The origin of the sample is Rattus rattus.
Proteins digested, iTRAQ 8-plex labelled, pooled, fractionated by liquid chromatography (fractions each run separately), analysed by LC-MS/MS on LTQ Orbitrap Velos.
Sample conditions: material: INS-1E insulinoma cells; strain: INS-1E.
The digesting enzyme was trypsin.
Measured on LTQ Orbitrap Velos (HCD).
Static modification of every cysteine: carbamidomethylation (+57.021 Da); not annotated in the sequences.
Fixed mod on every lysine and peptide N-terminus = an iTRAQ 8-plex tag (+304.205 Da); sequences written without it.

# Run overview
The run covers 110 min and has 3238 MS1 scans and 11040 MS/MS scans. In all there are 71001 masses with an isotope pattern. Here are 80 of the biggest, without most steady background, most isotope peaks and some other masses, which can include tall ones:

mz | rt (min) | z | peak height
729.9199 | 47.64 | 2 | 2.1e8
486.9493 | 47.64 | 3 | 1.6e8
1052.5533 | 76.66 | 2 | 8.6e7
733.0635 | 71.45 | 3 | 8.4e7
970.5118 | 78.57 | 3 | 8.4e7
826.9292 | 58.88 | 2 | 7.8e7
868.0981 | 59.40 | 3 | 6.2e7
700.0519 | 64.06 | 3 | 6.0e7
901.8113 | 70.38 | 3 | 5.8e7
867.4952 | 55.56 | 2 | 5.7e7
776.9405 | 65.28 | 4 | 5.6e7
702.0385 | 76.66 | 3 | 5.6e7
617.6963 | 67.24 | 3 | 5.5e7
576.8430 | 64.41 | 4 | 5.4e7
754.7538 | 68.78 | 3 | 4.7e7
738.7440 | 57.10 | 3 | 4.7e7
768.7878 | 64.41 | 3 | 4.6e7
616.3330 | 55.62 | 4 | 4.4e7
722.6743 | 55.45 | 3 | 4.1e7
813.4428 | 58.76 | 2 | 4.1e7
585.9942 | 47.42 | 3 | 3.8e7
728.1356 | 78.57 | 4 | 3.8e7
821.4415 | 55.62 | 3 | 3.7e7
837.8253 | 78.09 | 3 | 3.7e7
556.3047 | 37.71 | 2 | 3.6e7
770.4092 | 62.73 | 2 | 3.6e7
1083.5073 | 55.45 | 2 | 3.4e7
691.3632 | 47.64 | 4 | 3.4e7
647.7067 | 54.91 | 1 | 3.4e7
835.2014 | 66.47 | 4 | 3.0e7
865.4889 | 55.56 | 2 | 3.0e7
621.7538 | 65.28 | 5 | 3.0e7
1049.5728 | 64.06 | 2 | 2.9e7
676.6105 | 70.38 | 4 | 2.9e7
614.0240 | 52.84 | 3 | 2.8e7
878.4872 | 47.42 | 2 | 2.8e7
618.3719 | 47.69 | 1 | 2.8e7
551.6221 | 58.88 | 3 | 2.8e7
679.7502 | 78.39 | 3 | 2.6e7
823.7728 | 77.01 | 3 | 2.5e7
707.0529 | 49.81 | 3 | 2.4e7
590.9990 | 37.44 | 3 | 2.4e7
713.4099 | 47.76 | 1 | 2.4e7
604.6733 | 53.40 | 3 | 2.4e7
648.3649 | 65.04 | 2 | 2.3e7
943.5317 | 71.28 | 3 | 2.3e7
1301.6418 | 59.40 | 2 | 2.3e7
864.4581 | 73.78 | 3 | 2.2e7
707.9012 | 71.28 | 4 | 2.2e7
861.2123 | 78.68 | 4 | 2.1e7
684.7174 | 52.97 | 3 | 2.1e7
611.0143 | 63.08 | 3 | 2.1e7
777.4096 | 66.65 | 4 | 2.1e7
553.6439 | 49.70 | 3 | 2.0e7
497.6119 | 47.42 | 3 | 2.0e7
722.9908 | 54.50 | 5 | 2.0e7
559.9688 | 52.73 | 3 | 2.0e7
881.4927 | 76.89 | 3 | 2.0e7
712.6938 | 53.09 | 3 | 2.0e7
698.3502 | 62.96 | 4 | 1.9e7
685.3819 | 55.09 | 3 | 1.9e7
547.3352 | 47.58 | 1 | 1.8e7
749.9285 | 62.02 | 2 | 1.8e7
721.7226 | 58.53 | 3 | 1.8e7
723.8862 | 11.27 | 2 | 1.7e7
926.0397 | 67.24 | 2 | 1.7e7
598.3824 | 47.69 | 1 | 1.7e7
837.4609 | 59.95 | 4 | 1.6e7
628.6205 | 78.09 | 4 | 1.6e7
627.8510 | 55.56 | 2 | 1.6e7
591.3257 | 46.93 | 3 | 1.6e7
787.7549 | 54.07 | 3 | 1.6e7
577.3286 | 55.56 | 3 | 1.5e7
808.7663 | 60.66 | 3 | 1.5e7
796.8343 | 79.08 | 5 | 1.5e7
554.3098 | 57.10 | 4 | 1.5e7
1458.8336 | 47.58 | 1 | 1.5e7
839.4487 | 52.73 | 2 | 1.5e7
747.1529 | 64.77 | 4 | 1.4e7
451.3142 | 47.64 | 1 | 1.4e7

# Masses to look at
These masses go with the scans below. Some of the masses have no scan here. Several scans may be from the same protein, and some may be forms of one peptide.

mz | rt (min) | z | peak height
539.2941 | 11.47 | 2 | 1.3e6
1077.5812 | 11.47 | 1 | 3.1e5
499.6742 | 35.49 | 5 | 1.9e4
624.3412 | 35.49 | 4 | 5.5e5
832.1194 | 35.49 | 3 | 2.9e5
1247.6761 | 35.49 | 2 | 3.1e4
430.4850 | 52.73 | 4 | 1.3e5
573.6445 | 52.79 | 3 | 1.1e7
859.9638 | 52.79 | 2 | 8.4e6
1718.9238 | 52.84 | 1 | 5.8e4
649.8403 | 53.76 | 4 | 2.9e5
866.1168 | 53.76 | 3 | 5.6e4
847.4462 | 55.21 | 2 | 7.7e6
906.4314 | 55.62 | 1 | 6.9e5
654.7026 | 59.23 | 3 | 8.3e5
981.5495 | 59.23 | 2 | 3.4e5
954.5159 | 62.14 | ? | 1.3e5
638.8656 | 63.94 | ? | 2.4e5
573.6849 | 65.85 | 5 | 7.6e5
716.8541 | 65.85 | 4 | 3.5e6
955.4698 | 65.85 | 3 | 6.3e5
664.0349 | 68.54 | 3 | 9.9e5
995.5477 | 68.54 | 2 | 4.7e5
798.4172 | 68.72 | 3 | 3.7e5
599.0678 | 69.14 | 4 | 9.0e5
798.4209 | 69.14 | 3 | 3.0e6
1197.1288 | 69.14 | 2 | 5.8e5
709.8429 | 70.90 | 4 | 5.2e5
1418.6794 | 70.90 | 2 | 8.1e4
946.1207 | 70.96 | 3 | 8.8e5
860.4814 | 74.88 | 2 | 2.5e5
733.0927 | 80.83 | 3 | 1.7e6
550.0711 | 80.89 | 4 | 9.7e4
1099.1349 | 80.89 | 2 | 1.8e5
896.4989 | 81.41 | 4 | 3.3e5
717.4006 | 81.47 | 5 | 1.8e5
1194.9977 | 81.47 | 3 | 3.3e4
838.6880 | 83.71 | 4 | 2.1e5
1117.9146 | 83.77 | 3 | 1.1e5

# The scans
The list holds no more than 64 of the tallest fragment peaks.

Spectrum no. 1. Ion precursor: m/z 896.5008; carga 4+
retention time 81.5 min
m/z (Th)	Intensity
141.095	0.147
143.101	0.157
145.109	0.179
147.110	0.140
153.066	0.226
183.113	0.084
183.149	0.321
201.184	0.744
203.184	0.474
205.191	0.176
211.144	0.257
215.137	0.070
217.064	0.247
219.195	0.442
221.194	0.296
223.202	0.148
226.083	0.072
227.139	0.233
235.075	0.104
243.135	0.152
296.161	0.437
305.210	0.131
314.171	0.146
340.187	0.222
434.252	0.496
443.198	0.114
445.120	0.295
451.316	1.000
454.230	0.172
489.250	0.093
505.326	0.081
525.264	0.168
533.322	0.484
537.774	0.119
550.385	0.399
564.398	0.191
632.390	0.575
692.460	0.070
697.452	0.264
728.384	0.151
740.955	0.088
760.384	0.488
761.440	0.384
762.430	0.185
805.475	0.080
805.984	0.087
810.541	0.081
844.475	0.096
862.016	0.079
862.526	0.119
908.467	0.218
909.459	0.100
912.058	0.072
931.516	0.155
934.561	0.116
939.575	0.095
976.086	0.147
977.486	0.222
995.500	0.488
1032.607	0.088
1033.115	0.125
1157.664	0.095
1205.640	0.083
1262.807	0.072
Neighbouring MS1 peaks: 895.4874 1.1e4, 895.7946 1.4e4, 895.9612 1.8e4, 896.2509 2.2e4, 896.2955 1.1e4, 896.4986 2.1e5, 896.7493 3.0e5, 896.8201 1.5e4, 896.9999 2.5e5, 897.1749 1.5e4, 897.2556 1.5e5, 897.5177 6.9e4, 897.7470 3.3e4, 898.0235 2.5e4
Peak assignments: internal AIE-H2O at 296.161, cleaved tag at 305.210, internal AIE at 314.171, internal PLE at 340.187, b1 at 434.252, y1 at 451.316, internal PLEN at 454.230, a2 at 505.326, internal PLENA at 525.264, b2 at 533.322, y2 at 564.398, b3 at 632.390, y3 at 692.460, y7 2+ at 740.955, b4 at 761.440, y8 2+ at 805.475, y8 2+ iso1 at 805.984, b5-CH4SO at 844.475, y9 2+ at 862.016, y9 2+ iso1 at 862.526, b5 at 908.467, b5 iso1 at 909.459, y5 at 934.561, b6-H2O at 977.486, b6 at 995.500, y12 2+ at 1032.607, y12 2+ iso1 at 1033.115, b8 at 1205.640
First choice: EVVEM(+15.99)SPLENAIEVLENKNQQLK
Match confidence: 0.99
Protein: Dedicator of cytokinesis protein 4 (Dock4, A0A8I5ZNR8, Rattus norvegicus)

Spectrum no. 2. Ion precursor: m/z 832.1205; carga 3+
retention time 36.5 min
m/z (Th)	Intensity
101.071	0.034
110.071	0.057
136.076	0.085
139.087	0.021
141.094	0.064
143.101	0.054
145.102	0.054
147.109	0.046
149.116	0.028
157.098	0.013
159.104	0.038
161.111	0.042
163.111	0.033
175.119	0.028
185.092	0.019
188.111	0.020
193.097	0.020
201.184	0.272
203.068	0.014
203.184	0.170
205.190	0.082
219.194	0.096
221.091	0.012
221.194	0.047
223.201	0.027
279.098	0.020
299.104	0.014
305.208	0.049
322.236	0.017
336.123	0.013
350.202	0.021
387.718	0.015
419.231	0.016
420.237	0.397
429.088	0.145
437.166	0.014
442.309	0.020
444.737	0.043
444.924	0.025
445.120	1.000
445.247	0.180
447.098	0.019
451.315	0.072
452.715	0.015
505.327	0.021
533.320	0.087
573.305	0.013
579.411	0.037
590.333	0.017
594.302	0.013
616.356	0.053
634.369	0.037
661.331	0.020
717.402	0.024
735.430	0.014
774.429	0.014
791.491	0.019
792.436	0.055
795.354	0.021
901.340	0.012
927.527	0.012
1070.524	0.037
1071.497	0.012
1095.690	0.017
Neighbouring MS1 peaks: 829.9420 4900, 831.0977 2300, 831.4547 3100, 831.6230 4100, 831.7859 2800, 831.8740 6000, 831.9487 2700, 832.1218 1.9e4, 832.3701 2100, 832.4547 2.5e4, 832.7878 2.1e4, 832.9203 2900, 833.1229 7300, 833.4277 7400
Peak assignments: Imm-Q at 101.071, Imm-Y at 136.076, cleaved tag at 305.208, internal GYD at 336.123, b1 at 420.237, internal TGYD at 437.166, y2 2+ at 442.309, y1 at 451.315, a2 at 505.327, b2 at 533.320, b3-H2O at 616.356, b3 at 634.369, b4-H2O at 717.402, b5-H2O at 774.429, b5 at 792.436, b7 at 1070.524, y4 at 1095.690
First choice: DLTTGYDSNQPDKK
Match confidence: 0.99
Protein: Phosphoglucomutase 2 (Pgm2, F7FLB2, Rattus norvegicus)

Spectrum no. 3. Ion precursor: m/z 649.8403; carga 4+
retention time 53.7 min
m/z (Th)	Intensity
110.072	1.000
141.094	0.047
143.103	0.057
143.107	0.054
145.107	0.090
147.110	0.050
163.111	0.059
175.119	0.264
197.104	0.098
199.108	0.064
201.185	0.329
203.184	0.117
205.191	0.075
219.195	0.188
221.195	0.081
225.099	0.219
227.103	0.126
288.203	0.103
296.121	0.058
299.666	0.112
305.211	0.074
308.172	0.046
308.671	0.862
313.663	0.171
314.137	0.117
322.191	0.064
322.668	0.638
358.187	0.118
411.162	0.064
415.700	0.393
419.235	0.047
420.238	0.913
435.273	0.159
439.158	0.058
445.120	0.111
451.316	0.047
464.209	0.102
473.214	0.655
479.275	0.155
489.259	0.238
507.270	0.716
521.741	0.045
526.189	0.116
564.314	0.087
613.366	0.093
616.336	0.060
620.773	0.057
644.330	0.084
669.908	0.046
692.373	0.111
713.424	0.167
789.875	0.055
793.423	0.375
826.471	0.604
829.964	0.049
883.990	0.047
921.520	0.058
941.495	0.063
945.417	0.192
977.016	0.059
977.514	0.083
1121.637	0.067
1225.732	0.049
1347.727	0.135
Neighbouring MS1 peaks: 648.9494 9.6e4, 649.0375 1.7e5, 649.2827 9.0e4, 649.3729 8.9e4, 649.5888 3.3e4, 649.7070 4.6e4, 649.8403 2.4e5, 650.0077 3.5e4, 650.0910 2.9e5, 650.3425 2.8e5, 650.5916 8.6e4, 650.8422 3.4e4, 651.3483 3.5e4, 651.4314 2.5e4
Peak assignments: Imm-H at 110.072, y1 at 175.119, internal SH-CO at 197.104, internal PE-CO at 199.108, internal SH at 225.099, internal PE at 227.103, internal PES-H2O at 296.121, cleaved tag at 305.211, b3-H2O 2+ at 313.663, internal PES at 314.137, y2 at 322.191, b3 2+ at 322.668, b4 2+ at 358.187, internal SHAD at 411.162, b5 2+ at 415.700, b1 at 420.238, y3 at 435.273, internal HADD at 439.158, b6-H2O 2+ at 464.209, b6 2+ at 473.214, a2 at 479.275, b2-H2O at 489.259, b2 at 507.270, b7 2+ at 521.741, y4 at 564.314, y7 2+ at 613.366, a3 at 616.336, b9-H2O 2+ at 620.773, b3 at 644.330, y8 2+ at 669.908, y5 at 692.373, y9 2+ at 713.424, y6 at 793.423, y11 2+ at 826.471, y12 2+ at 883.990, y13 2+ at 941.495, b6 at 945.417, y14 2+ at 977.016, y14 2+ iso1 at 977.514, y7 at 1225.732
First choice: DSHADDPESIKTQELFR
Match confidence: 0.99
Protein: Eukaryotic translation initiation factor 4 gamma, 3 (Eif4g3, A0A8I6A378, Rattus norvegicus)

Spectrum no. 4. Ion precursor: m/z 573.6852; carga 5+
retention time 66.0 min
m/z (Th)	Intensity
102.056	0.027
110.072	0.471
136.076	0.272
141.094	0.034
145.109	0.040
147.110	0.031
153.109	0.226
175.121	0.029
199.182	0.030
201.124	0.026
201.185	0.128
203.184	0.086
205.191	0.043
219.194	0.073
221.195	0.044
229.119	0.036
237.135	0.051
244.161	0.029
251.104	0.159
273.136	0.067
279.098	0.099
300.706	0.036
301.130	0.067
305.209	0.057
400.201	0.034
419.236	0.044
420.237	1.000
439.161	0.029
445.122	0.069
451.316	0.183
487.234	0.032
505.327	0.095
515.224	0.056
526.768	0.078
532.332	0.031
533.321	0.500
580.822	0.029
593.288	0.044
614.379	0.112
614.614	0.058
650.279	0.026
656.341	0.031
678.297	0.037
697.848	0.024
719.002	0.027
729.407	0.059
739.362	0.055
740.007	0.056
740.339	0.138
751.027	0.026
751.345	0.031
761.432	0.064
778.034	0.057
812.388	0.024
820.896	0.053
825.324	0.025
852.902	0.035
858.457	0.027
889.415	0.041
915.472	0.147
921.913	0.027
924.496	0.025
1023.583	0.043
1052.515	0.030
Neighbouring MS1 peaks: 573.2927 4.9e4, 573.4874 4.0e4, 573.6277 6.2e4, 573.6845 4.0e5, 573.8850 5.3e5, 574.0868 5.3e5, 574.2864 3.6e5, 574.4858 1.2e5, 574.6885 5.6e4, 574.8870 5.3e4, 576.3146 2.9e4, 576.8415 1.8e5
Peak assignments: Imm-E at 102.056, Imm-H at 110.072, Imm-Y at 136.076, internal ID-CO at 201.124, internal ID at 229.119, internal VH at 237.135, internal DY-CO at 251.104, internal HY-CO at 273.136, internal DY at 279.098, internal HY at 301.130, cleaved tag at 305.209, internal YVH at 400.201, b1 at 420.237, internal HGED at 439.161, y1 at 451.316, a2 at 505.327, internal DYVH at 515.224, y6 2+ at 526.768, b2 at 533.321, b7 2+ at 580.822, y2 at 614.379, y12 3+ at 614.614, y9 2+ at 697.848, y3 at 729.407, y15 3+ at 740.339, b16 3+ at 751.027, b4 at 761.432, y16 3+ at 778.034, y11-CH4SO 2+ at 820.896, y11 2+ at 852.902, y4 at 858.457, y5 at 915.472, b5 at 924.496, b6 at 1023.583, y6 at 1052.515
First choice: DLIDYVHYM(+15.99)VENHGEDYK
Match confidence: 0.99
Protein: Nucleolar protein 16 (Nop16, Q1RP77, Rattus norvegicus)

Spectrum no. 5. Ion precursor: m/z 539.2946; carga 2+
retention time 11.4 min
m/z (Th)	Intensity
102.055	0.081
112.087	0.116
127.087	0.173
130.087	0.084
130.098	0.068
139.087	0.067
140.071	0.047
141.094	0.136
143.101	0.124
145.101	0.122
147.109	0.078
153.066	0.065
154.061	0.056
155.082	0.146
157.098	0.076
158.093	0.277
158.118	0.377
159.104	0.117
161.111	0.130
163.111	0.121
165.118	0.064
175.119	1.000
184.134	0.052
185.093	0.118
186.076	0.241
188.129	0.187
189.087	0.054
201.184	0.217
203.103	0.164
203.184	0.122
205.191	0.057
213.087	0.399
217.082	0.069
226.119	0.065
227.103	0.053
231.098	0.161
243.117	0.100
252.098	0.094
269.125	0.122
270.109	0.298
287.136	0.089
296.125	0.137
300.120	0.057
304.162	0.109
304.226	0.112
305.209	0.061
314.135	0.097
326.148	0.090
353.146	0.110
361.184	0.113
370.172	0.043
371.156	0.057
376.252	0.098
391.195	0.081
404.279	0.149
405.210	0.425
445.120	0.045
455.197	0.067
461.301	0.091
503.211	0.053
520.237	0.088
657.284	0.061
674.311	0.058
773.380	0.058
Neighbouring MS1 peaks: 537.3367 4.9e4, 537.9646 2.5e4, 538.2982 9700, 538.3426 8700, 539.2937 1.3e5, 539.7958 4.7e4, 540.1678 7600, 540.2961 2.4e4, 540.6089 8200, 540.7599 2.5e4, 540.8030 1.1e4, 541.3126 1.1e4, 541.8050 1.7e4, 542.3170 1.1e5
Peak assignments: Imm-E at 102.055, Imm-R-NH3 at 112.087, y1-NH3 at 158.093, y1 at 175.119, internal GPD at 270.109, y2-NH3 at 287.136, internal PDT-H2O at 296.125, y2 at 304.162, cleaved tag at 305.209, internal PDT at 314.135, internal GPDT at 371.156, b1 at 404.279, y3 at 405.210, b2 at 461.301, y4-NH3 at 503.211, y4 at 520.237, y6-NH3 at 657.284, y6 at 674.311
First choice: VGPDTER
Match confidence: 0.90
Protein: Ubiquitin-like modifier-activating enzyme 1 (Uba1, Q5U300, Rattus norvegicus)

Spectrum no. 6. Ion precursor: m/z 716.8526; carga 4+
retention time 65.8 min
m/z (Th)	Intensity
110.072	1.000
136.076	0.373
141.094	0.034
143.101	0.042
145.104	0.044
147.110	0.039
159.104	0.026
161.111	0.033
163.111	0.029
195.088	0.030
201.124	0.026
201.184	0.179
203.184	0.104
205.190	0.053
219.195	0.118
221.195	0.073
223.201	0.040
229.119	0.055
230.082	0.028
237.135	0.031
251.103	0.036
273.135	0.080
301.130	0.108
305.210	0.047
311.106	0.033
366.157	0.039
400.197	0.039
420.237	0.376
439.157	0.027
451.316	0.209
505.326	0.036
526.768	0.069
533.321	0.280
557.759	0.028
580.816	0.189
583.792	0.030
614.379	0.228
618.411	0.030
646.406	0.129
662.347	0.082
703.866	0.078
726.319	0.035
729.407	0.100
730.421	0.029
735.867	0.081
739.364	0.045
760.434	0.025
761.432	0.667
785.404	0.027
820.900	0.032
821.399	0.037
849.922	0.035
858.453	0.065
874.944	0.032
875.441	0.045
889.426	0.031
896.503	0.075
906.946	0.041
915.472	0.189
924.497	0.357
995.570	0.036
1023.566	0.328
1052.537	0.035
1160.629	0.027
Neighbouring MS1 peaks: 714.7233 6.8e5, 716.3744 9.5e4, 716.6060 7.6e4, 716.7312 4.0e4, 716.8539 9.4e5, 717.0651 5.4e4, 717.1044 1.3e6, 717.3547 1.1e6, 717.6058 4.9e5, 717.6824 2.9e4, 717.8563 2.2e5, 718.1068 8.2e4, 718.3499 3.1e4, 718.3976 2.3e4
Same neutral mass as scan 4, in a different charge state and at about the same time. Shared peaks include that scan's b7 2+, y1, y2, y3, y4, y5, y6 and y6 2+.
Peak assignments: Imm-H at 110.072, Imm-Y at 136.076, internal HG at 195.088, internal ID-CO at 201.124, internal ID at 229.119, internal VH at 237.135, internal HY-CO at 273.135, internal HY at 301.130, cleaved tag at 305.210, internal YM(+15.99) at 311.106, internal YVH at 400.197, b1 at 420.237, internal HGED at 439.157, y1 at 451.316, a2 at 505.326, y6 2+ at 526.768, b2 at 533.321, b7 2+ at 580.816, y7 2+ at 583.792, y2 at 614.379, a3 at 618.411, b3 at 646.406, b8 2+ at 662.347, y3 at 729.407, y3 iso1 at 730.421, b9 2+ at 735.867, b4 at 761.432, b10 2+ at 785.404, b11 2+ at 849.922, y4 at 858.453, a5 at 896.503, b12 2+ at 906.946, y5 at 915.472, b5 at 924.497, a6 at 995.570, b6 at 1023.566, y6 at 1052.537, b7 at 1160.629
First choice: DLIDYVHYM(+15.99)VENHGEDYK
Match confidence: 0.99
Protein: Nucleolar protein 16 (Nop16, Q1RP77, Rattus norvegicus)

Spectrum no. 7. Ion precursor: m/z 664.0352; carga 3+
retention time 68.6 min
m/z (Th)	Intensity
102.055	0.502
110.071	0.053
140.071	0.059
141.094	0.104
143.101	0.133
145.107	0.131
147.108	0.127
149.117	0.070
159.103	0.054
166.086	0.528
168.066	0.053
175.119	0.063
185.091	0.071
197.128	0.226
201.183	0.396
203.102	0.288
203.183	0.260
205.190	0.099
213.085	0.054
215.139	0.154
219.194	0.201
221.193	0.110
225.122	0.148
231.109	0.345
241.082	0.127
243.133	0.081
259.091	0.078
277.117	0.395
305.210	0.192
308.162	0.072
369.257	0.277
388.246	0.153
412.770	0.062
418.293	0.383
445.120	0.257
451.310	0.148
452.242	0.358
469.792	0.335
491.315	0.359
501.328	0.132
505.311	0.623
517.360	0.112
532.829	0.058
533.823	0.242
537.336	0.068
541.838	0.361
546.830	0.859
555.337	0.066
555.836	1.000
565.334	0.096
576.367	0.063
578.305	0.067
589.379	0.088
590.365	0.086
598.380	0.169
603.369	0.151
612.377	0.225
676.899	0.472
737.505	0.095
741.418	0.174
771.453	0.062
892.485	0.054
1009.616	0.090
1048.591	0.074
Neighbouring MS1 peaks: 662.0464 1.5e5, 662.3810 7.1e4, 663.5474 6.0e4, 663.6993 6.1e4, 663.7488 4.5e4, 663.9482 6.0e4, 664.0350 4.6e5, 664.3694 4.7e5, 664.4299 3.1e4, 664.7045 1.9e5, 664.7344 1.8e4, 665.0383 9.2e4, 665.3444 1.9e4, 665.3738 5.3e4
Peak assignments: Imm-E at 102.055, y1 at 166.086, internal TI-H2O at 197.128, internal TI at 215.139, internal IE-H2O at 225.122, internal EE-H2O at 241.082, internal IE at 243.133, internal EE at 259.091, y2-H2O at 277.117, cleaved tag at 305.210, b1 2+ at 369.257, b2 2+ at 412.770, b4 2+ at 469.792, b5 2+ at 505.311, b6-H2O 2+ at 546.830, b6 2+ at 555.836, b7-H2O 2+ at 603.369, b7 2+ at 612.377, b8 2+ at 676.899, b1 at 737.505, b9 2+ at 741.418, b5 at 1009.616
First choice: KSGGATIEELTEF
Match confidence: 0.99
Protein: SON DNA and RNA binding protein (Son, A0A8I6A372, Rattus norvegicus)

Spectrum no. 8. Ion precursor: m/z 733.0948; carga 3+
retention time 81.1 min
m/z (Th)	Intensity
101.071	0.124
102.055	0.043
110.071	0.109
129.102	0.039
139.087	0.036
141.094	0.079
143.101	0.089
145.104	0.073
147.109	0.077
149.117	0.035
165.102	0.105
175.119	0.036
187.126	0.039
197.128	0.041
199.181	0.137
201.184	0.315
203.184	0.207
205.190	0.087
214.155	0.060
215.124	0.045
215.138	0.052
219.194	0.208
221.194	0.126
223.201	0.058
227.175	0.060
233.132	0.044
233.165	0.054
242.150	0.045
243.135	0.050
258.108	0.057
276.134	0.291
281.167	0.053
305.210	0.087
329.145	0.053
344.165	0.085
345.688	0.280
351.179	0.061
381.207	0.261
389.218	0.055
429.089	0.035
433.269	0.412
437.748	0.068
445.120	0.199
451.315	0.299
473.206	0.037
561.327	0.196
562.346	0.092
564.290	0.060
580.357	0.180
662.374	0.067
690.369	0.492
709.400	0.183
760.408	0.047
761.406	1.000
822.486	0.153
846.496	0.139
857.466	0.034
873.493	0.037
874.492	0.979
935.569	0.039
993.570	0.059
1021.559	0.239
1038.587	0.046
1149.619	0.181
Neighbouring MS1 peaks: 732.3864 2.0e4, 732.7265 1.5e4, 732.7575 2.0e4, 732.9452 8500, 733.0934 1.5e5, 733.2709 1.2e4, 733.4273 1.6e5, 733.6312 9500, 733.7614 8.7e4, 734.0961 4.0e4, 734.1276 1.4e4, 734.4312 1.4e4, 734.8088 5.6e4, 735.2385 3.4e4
Peak assignments: Imm-Q at 101.071, Imm-E at 102.055, internal LL-CO at 199.181, internal QL-CO at 214.155, internal IE-CO at 215.138, internal LL at 227.175, internal QL at 242.150, internal IE at 243.135, internal QE at 258.108, internal FQ at 276.134, cleaved tag at 305.210, internal QEA at 329.145, internal LFQ at 389.218, b1 at 433.269, y1 at 451.315, b2 at 561.327, y2-H2O at 562.346, y2 at 580.357, b3 at 690.369, y3 at 709.400, b4 at 761.406, y4 at 822.486, a5 at 846.496, b5-NH3 at 857.466, b5 at 874.492, y5 at 935.569, a6 at 993.570, b6 at 1021.559, b7 at 1149.619
First choice: QQEALFQLLIEEK
Match confidence: 0.99
Protein: inositol-1,4-bisphosphate 1-phosphatase (Inpp1, A0ABK0LV86, Rattus norvegicus)

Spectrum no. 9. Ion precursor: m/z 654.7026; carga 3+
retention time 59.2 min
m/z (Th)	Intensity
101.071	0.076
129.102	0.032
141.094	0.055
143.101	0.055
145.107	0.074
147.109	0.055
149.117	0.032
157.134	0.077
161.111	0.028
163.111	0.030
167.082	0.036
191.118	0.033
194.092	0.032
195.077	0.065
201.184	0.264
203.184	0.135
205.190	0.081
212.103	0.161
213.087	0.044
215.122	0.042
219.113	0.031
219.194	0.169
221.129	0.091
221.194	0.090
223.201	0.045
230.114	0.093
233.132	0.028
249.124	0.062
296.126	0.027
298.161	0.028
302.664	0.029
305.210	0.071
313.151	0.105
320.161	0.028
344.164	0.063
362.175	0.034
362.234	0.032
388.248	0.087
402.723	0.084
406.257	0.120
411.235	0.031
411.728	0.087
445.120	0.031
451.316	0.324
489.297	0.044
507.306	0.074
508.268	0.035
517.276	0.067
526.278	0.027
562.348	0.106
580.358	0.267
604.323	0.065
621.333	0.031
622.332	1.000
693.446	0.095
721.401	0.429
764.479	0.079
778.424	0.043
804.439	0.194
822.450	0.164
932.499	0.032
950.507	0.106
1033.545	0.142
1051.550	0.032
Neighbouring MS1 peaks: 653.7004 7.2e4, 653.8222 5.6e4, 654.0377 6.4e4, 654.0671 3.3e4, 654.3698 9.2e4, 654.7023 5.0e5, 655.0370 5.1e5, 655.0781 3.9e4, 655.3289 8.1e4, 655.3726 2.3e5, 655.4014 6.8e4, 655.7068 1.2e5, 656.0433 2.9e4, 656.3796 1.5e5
Peak assignments: Imm-Q at 101.071, internal FA-CO at 191.118, internal TQ-H2O at 212.103, internal FA at 219.113, internal TF-CO at 221.129, internal TQ at 230.114, internal TF at 249.124, cleaved tag at 305.210, internal TFA at 320.161, b1 at 406.257, y1 at 451.316, b2-H2O at 489.297, b2 at 507.306, y2-H2O at 562.348, y2 at 580.358, b3-H2O at 604.323, b3 at 622.332, y3 at 693.446, b4 at 721.401, y4 at 764.479, b5-H2O at 804.439, b5 at 822.450, b6-H2O at 932.499, b6 at 950.507, b7-H2O at 1033.545, b7 at 1051.550
First choice: TTDVTQTFAIEK
Match confidence: 0.99
Protein: Hepatocyte growth factor activator serine protease (Hgfac, F7ELL4, Rattus norvegicus)

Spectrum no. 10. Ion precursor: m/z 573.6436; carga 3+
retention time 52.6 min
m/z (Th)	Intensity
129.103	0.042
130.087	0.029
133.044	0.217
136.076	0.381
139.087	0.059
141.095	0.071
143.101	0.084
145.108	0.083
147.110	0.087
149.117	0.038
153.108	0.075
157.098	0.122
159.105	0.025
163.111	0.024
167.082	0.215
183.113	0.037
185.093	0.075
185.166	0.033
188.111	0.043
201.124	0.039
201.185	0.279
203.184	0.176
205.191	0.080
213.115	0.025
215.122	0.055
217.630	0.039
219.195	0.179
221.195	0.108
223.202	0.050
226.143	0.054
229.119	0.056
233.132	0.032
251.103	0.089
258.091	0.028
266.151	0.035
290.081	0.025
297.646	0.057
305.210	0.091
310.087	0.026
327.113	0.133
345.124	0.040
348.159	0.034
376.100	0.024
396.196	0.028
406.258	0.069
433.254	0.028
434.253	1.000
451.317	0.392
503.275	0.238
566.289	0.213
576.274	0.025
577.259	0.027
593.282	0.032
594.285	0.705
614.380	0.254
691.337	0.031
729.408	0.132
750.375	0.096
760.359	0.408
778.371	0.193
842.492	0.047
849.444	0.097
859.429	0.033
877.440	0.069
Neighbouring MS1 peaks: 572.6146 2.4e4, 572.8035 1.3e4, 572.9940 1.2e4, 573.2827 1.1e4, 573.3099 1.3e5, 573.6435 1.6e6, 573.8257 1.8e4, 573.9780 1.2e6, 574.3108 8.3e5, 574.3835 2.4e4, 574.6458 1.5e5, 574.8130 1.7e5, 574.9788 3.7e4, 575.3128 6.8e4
Peak assignments: Imm-C(cam) at 133.044, Imm-Y at 136.076, internal PS-CO at 157.098, internal PS-H2O at 167.082, internal PS at 185.093, internal LD-CO at 201.124, internal LD at 229.119, internal CP at 258.091, cleaved tag at 305.210, internal CPS-H2O at 327.113, internal CPS at 345.124, a1 at 406.258, b1 at 434.253, y1 at 451.317, a2 at 566.289, b2-H2O at 576.274, b2 at 594.285, y2 at 614.380, b3 at 691.337, y3 at 729.408, a4 at 750.375, b4-H2O at 760.359, b4 at 778.371, y4 at 842.492, a5 at 849.444, b5-H2O at 859.429, b5 at 877.440
First choice: ECPSVLDYK
Match confidence: 0.99
Protein: Phosphoserine aminotransferase (Psat1, A0A0G2KAC0, Rattus norvegicus)

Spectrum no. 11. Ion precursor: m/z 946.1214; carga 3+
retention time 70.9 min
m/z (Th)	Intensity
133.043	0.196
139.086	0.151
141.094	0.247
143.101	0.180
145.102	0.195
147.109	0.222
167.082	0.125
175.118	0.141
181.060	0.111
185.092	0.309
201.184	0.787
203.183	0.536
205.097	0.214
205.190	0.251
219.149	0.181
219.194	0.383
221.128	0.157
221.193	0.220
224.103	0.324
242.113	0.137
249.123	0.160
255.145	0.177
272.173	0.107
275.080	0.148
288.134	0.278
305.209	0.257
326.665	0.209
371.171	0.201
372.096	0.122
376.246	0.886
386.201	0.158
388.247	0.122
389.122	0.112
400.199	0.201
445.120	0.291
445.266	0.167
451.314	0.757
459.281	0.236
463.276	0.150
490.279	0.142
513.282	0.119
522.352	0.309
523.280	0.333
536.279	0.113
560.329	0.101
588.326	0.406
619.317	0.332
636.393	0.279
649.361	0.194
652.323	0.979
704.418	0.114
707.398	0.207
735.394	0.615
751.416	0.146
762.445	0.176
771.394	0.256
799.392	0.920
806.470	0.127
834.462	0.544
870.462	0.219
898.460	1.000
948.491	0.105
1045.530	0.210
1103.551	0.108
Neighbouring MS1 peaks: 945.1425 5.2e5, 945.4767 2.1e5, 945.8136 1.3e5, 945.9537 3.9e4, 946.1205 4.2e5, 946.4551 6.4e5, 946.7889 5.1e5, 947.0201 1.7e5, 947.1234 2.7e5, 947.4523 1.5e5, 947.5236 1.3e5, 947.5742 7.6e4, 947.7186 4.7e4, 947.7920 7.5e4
Peak assignments: Imm-C(cam) at 133.043, cleaved tag at 305.209, b1 at 376.246, internal CNN at 389.122, y1 at 451.314, b2-CH4SO at 459.281, y2 at 522.352, b2 at 523.280, b3-CH4SO at 588.326, y3 at 636.393, b3 at 652.323, b4-CH4SO at 735.394, y4 at 751.416, a4 at 771.394, b4 at 799.392, y5-CH4SO at 834.462, a5 at 870.462, b5 at 898.460, y6-CH4SO at 948.491, b6 at 1045.530
First choice: AM(+15.99)EFVFGTTFVCNNM(+15.99)DNAK
Match confidence: 0.98
Protein: Structural maintenance of chromosomes protein (Smc2, D4A5Q2, Rattus norvegicus)

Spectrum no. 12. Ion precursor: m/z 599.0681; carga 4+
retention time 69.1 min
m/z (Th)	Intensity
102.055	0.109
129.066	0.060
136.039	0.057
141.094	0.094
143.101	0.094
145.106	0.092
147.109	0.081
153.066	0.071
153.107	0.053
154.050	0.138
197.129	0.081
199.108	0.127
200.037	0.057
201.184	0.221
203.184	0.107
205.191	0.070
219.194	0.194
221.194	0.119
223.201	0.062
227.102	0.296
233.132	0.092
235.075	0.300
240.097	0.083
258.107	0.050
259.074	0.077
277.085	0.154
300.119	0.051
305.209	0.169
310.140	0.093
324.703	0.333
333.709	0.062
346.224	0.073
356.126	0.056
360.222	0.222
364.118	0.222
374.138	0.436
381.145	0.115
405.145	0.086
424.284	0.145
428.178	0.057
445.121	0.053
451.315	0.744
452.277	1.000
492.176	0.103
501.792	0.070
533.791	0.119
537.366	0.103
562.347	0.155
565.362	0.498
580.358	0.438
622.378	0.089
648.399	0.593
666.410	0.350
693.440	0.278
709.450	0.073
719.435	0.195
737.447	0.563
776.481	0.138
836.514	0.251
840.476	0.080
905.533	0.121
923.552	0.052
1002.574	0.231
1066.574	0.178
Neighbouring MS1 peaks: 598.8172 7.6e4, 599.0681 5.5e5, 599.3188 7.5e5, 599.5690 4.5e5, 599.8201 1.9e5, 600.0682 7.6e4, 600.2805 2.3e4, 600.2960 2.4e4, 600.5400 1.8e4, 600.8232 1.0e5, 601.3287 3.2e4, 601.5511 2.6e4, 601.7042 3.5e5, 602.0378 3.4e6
Peak assignments: Imm-E at 102.055, internal PE-CO at 199.108, internal PE at 227.102, internal SM(+15.99) at 235.075, internal EQ-H2O at 240.097, internal EQ at 258.107, internal M(+15.99)E-H2O at 259.074, internal M(+15.99)E at 277.085, cleaved tag at 305.209, internal PEM(+15.99)-H2O at 356.126, internal SM(+15.99)E at 364.118, internal PEM(+15.99) at 374.138, internal M(+15.99)EQ at 405.145, a1 at 424.284, y1 at 451.315, b1 at 452.277, internal SM(+15.99)EQ at 492.176, y6-CH4SO 2+ at 501.792, y6 2+ at 533.791, a2 at 537.366, y2-H2O at 562.347, b2 at 565.362, y2 at 580.358, b3-H2O at 648.399, b3 at 666.410, y3 at 693.440, a4 at 709.450, b4-H2O at 719.435, b4 at 737.447, y4-CH4SO at 776.481, b5 at 836.514, y4 at 840.476, b6-H2O at 905.533, b6 at 923.552, y6-CH4SO at 1002.574, y6 at 1066.574
First choice: FLTAVSM(+15.99)EQPEM(+15.99)LEK
Match confidence: 0.99
Protein: Glutathione S-transferase kappa 1 (Gstk1, P24473, Rattus norvegicus)

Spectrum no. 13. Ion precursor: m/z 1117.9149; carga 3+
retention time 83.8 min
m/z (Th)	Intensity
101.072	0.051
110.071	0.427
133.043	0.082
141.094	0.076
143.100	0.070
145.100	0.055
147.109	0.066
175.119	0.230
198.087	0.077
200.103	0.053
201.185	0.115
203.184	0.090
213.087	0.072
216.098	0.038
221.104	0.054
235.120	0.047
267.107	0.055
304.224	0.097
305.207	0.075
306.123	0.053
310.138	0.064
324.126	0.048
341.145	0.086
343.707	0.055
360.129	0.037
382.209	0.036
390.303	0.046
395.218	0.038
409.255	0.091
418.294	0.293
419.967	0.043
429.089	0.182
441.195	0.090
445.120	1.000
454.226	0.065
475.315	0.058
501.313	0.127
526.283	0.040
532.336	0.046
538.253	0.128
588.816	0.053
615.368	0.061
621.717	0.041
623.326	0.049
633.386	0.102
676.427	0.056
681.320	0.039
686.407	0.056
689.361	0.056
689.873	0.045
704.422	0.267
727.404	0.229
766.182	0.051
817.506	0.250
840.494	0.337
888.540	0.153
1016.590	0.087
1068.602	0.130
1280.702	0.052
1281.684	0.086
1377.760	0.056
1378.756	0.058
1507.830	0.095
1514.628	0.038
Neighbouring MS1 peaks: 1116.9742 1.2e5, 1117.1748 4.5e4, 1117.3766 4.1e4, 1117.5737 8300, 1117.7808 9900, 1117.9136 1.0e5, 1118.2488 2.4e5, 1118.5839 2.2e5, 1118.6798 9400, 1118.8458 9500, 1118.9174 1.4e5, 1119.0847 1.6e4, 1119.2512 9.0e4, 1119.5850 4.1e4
Peak assignments: Imm-Q at 101.072, Imm-H at 110.071, Imm-C(cam) at 133.043, y1 at 175.119, internal SQ-H2O at 198.087, internal AQ at 200.103, internal PD at 213.087, internal SQ at 216.098, internal HP at 235.120, internal EH at 267.107, cleaved tag at 305.207, internal GEH-H2O at 306.123, internal PPD at 310.138, internal GEH at 324.126, internal PEN at 341.145, internal AQC at 360.129, a1 at 390.303, b1 at 418.294, internal PDLD at 441.195, internal LPEN at 454.226, b2 at 475.315, y4 at 501.313, y9-NH3 2+ at 526.283, b3 at 532.336, internal PPDLD at 538.253, b4-H2O at 615.368, b4 at 633.386, a5 at 676.427, b5-H2O at 686.407, y12 2+ at 689.361, y12 2+ iso1 at 689.873, b5 at 704.422, y6 at 727.404, b6 at 817.506, y7 at 840.494, b7 at 888.540, b8 at 1016.590, y9 at 1068.602, y11 at 1280.702
First choice: LGGTALAQCFSQLGEHPPDLDLPENLVR
Match confidence: 0.99
Protein: Phosphoribosylformylglycinamidine synthase (Pfas, D4AB17, Rattus norvegicus)

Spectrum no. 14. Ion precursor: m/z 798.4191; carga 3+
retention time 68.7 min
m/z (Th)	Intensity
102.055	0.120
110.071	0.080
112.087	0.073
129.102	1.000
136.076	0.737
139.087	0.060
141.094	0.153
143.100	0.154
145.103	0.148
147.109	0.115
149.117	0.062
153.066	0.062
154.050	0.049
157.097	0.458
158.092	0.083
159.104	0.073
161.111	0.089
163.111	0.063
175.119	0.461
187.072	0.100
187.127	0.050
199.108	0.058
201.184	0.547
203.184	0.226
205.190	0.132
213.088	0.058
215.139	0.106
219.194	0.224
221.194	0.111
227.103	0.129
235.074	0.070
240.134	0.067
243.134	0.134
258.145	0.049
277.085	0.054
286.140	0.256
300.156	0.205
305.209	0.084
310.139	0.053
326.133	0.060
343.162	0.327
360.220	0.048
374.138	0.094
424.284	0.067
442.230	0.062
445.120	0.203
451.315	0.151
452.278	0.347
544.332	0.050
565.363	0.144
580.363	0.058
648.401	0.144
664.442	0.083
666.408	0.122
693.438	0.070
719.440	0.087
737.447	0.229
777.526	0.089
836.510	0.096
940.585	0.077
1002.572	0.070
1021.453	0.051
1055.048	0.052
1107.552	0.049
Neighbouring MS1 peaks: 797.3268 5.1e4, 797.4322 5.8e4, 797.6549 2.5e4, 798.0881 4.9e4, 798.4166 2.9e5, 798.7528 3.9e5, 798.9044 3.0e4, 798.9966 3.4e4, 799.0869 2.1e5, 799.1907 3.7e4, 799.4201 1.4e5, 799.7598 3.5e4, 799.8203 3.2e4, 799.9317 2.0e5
The same neutral mass as scan 12, in a different charge state and at about the same time. Recurring here: that scan's b1, b2, b3, b4, b5, y1, y2 and y3.
Peak assignments: Imm-E at 102.055, cleaved tag at 305.209, a1 at 424.284, y1 at 451.315, b1 at 452.278, b2 at 565.363, y2 at 580.363, b3-H2O at 648.401, b3 at 666.408, y3 at 693.438, b4-H2O at 719.440, b4 at 737.447, b5 at 836.510, y6-CH4SO at 1002.572
First choice: FLTAVSM(+15.99)EQPEM(+15.99)LEK
Match confidence: 0.99
Protein: Glutathione S-transferase kappa 1 (Gstk1, P24473, Rattus norvegicus)

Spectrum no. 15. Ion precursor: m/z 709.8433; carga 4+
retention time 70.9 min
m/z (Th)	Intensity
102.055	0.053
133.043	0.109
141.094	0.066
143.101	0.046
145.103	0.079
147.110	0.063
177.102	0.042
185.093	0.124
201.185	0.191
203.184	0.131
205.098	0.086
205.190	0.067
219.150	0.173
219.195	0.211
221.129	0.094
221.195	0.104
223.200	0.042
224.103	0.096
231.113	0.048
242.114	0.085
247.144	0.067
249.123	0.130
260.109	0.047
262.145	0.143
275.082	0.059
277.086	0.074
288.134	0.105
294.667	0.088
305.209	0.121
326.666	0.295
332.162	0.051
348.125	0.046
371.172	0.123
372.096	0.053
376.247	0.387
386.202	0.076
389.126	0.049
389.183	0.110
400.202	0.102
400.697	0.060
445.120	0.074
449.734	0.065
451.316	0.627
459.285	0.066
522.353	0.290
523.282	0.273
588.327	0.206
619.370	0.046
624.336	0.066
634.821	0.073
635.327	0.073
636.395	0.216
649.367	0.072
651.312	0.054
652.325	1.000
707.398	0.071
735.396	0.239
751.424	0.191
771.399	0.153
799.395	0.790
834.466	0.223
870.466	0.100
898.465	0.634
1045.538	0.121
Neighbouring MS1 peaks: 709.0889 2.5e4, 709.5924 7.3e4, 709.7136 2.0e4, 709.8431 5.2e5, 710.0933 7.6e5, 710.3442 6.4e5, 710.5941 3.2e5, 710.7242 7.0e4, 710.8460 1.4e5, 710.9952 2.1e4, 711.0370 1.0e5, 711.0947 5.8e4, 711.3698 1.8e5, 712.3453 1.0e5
Same neutral mass as scan 11, in a different charge state and at about the same time. The peaks in common include that scan's b3, b4, b5, b6, y1, y2, y3 and y4.
Peak assignments: Imm-E at 102.055, Imm-C(cam) at 133.043, internal FG-CO at 177.102, internal FG at 205.098, internal FV-CO at 219.150, internal TF-CO at 221.129, internal TF-H2O at 231.113, internal FV at 247.144, internal TF at 249.123, internal VC at 260.109, internal CN at 275.082, internal M(+15.99)E at 277.086, cleaved tag at 305.209, b1 at 376.247, internal CNN at 389.126, y5 2+ at 449.734, y1 at 451.316, b2-CH4SO at 459.285, y2 at 522.353, b2 at 523.282, b3-CH4SO at 588.327, y3-NH3 at 619.370, a3 at 624.336, y3 at 636.395, b3 at 652.325, b4-CH4SO at 735.396, y4 at 751.424, a4 at 771.399, b4 at 799.395, y5-CH4SO at 834.466, a5 at 870.466, b5 at 898.465, b6 at 1045.538
First choice: AM(+15.99)EFVFGTTFVCNNM(+15.99)DNAK
Match confidence: 0.99
Protein: Structural maintenance of chromosomes protein (Smc2, D4A5Q2, Rattus norvegicus)

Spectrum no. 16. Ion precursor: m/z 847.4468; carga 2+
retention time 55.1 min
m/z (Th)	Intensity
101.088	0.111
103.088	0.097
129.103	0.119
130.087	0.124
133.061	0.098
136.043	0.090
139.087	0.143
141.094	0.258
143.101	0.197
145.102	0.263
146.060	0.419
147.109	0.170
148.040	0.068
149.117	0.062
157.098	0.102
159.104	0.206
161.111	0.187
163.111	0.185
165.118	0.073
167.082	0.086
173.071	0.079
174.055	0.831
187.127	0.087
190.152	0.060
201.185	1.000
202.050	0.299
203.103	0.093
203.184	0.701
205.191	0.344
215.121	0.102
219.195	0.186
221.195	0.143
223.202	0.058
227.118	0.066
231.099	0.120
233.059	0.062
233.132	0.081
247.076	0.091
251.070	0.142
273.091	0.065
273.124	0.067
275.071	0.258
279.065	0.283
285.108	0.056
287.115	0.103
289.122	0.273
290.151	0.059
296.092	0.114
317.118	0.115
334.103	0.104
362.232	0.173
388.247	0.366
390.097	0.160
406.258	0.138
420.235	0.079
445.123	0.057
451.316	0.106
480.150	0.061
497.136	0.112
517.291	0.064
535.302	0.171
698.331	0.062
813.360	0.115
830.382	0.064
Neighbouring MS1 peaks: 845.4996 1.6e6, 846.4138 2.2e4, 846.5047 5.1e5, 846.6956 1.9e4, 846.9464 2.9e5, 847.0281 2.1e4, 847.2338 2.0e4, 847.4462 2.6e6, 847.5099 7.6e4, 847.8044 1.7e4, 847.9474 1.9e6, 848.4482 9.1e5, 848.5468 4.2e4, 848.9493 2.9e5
Peak assignments: no ion series assigned
First choice: no reliable match

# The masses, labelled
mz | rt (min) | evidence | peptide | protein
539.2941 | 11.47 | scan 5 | VGPDTER | Uba1
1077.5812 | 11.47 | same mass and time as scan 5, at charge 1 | VGPDTER | Uba1
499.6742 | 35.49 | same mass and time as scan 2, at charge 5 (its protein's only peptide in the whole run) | DLTTGYDSNQPDKK | Pgm2 (rests on one peptide)
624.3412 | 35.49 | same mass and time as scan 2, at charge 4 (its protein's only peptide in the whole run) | DLTTGYDSNQPDKK | Pgm2 (rests on one peptide)
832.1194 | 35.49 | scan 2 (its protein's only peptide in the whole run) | DLTTGYDSNQPDKK | Pgm2 (rests on one peptide)
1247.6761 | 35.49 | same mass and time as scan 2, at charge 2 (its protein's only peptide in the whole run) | DLTTGYDSNQPDKK | Pgm2 (rests on one peptide)
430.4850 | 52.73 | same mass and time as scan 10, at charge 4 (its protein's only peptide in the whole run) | ECPSVLDYK | Psat1 (rests on one peptide)
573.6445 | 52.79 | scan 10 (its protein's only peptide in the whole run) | ECPSVLDYK | Psat1 (rests on one peptide)
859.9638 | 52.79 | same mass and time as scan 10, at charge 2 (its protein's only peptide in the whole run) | ECPSVLDYK | Psat1 (rests on one peptide)
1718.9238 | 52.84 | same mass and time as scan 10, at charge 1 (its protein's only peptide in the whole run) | ECPSVLDYK | Psat1 (rests on one peptide)
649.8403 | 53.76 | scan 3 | DSHADDPESIKTQELFR | Eif4g3
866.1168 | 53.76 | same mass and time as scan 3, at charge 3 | DSHADDPESIKTQELFR | Eif4g3
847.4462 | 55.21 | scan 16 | unknown | -
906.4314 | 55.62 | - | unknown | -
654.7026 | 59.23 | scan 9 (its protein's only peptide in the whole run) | TTDVTQTFAIEK | Hgfac (rests on one peptide)
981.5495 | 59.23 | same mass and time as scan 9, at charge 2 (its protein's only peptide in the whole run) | TTDVTQTFAIEK | Hgfac (rests on one peptide)
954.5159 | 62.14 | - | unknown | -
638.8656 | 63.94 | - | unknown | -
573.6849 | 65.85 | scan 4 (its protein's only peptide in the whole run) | DLIDYVHYM(+15.99)VENHGEDYK | Nop16 (rests on one peptide)
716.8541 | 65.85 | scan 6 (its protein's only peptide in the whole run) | DLIDYVHYM(+15.99)VENHGEDYK | Nop16 (rests on one peptide)
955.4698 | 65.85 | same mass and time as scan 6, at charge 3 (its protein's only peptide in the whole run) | DLIDYVHYM(+15.99)VENHGEDYK | Nop16 (rests on one peptide)
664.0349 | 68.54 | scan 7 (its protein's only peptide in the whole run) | KSGGATIEELTEF | Son (rests on one peptide)
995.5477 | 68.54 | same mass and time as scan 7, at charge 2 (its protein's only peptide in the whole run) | KSGGATIEELTEF | Son (rests on one peptide)
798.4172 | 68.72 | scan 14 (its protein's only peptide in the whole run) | FLTAVSM(+15.99)EQPEM(+15.99)LEK | Gstk1 (rests on one peptide)
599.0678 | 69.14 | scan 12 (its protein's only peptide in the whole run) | FLTAVSM(+15.99)EQPEM(+15.99)LEK | Gstk1 (rests on one peptide)
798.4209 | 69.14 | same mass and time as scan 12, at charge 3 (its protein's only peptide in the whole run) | FLTAVSM(+15.99)EQPEM(+15.99)LEK | Gstk1 (rests on one peptide)
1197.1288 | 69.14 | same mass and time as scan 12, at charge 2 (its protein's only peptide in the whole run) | FLTAVSM(+15.99)EQPEM(+15.99)LEK | Gstk1 (rests on one peptide)
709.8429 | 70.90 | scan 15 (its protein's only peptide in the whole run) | AM(+15.99)EFVFGTTFVCNNM(+15.99)DNAK | Smc2 (rests on one peptide)
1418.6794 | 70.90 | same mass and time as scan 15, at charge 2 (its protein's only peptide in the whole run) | AM(+15.99)EFVFGTTFVCNNM(+15.99)DNAK | Smc2 (rests on one peptide)
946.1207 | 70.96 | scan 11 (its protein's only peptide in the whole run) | AM(+15.99)EFVFGTTFVCNNM(+15.99)DNAK | Smc2 (rests on one peptide)
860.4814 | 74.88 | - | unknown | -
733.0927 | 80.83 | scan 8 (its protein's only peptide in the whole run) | QQEALFQLLIEEK | Inpp1 (rests on one peptide)
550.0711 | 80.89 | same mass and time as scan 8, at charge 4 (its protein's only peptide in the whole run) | QQEALFQLLIEEK | Inpp1 (rests on one peptide)
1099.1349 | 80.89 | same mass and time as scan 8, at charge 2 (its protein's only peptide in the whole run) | QQEALFQLLIEEK | Inpp1 (rests on one peptide)
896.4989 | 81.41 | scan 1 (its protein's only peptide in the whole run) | EVVEM(+15.99)SPLENAIEVLENKNQQLK | Dock4 (rests on one peptide)
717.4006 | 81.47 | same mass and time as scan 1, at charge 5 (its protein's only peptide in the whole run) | EVVEM(+15.99)SPLENAIEVLENKNQQLK | Dock4 (rests on one peptide)
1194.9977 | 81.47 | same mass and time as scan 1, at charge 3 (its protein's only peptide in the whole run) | EVVEM(+15.99)SPLENAIEVLENKNQQLK | Dock4 (rests on one peptide)
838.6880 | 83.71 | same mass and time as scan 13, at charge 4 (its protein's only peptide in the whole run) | LGGTALAQCFSQLGEHPPDLDLPENLVR | Pfas (rests on one peptide)
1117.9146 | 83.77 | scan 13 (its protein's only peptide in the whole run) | LGGTALAQCFSQLGEHPPDLDLPENLVR | Pfas (rests on one peptide)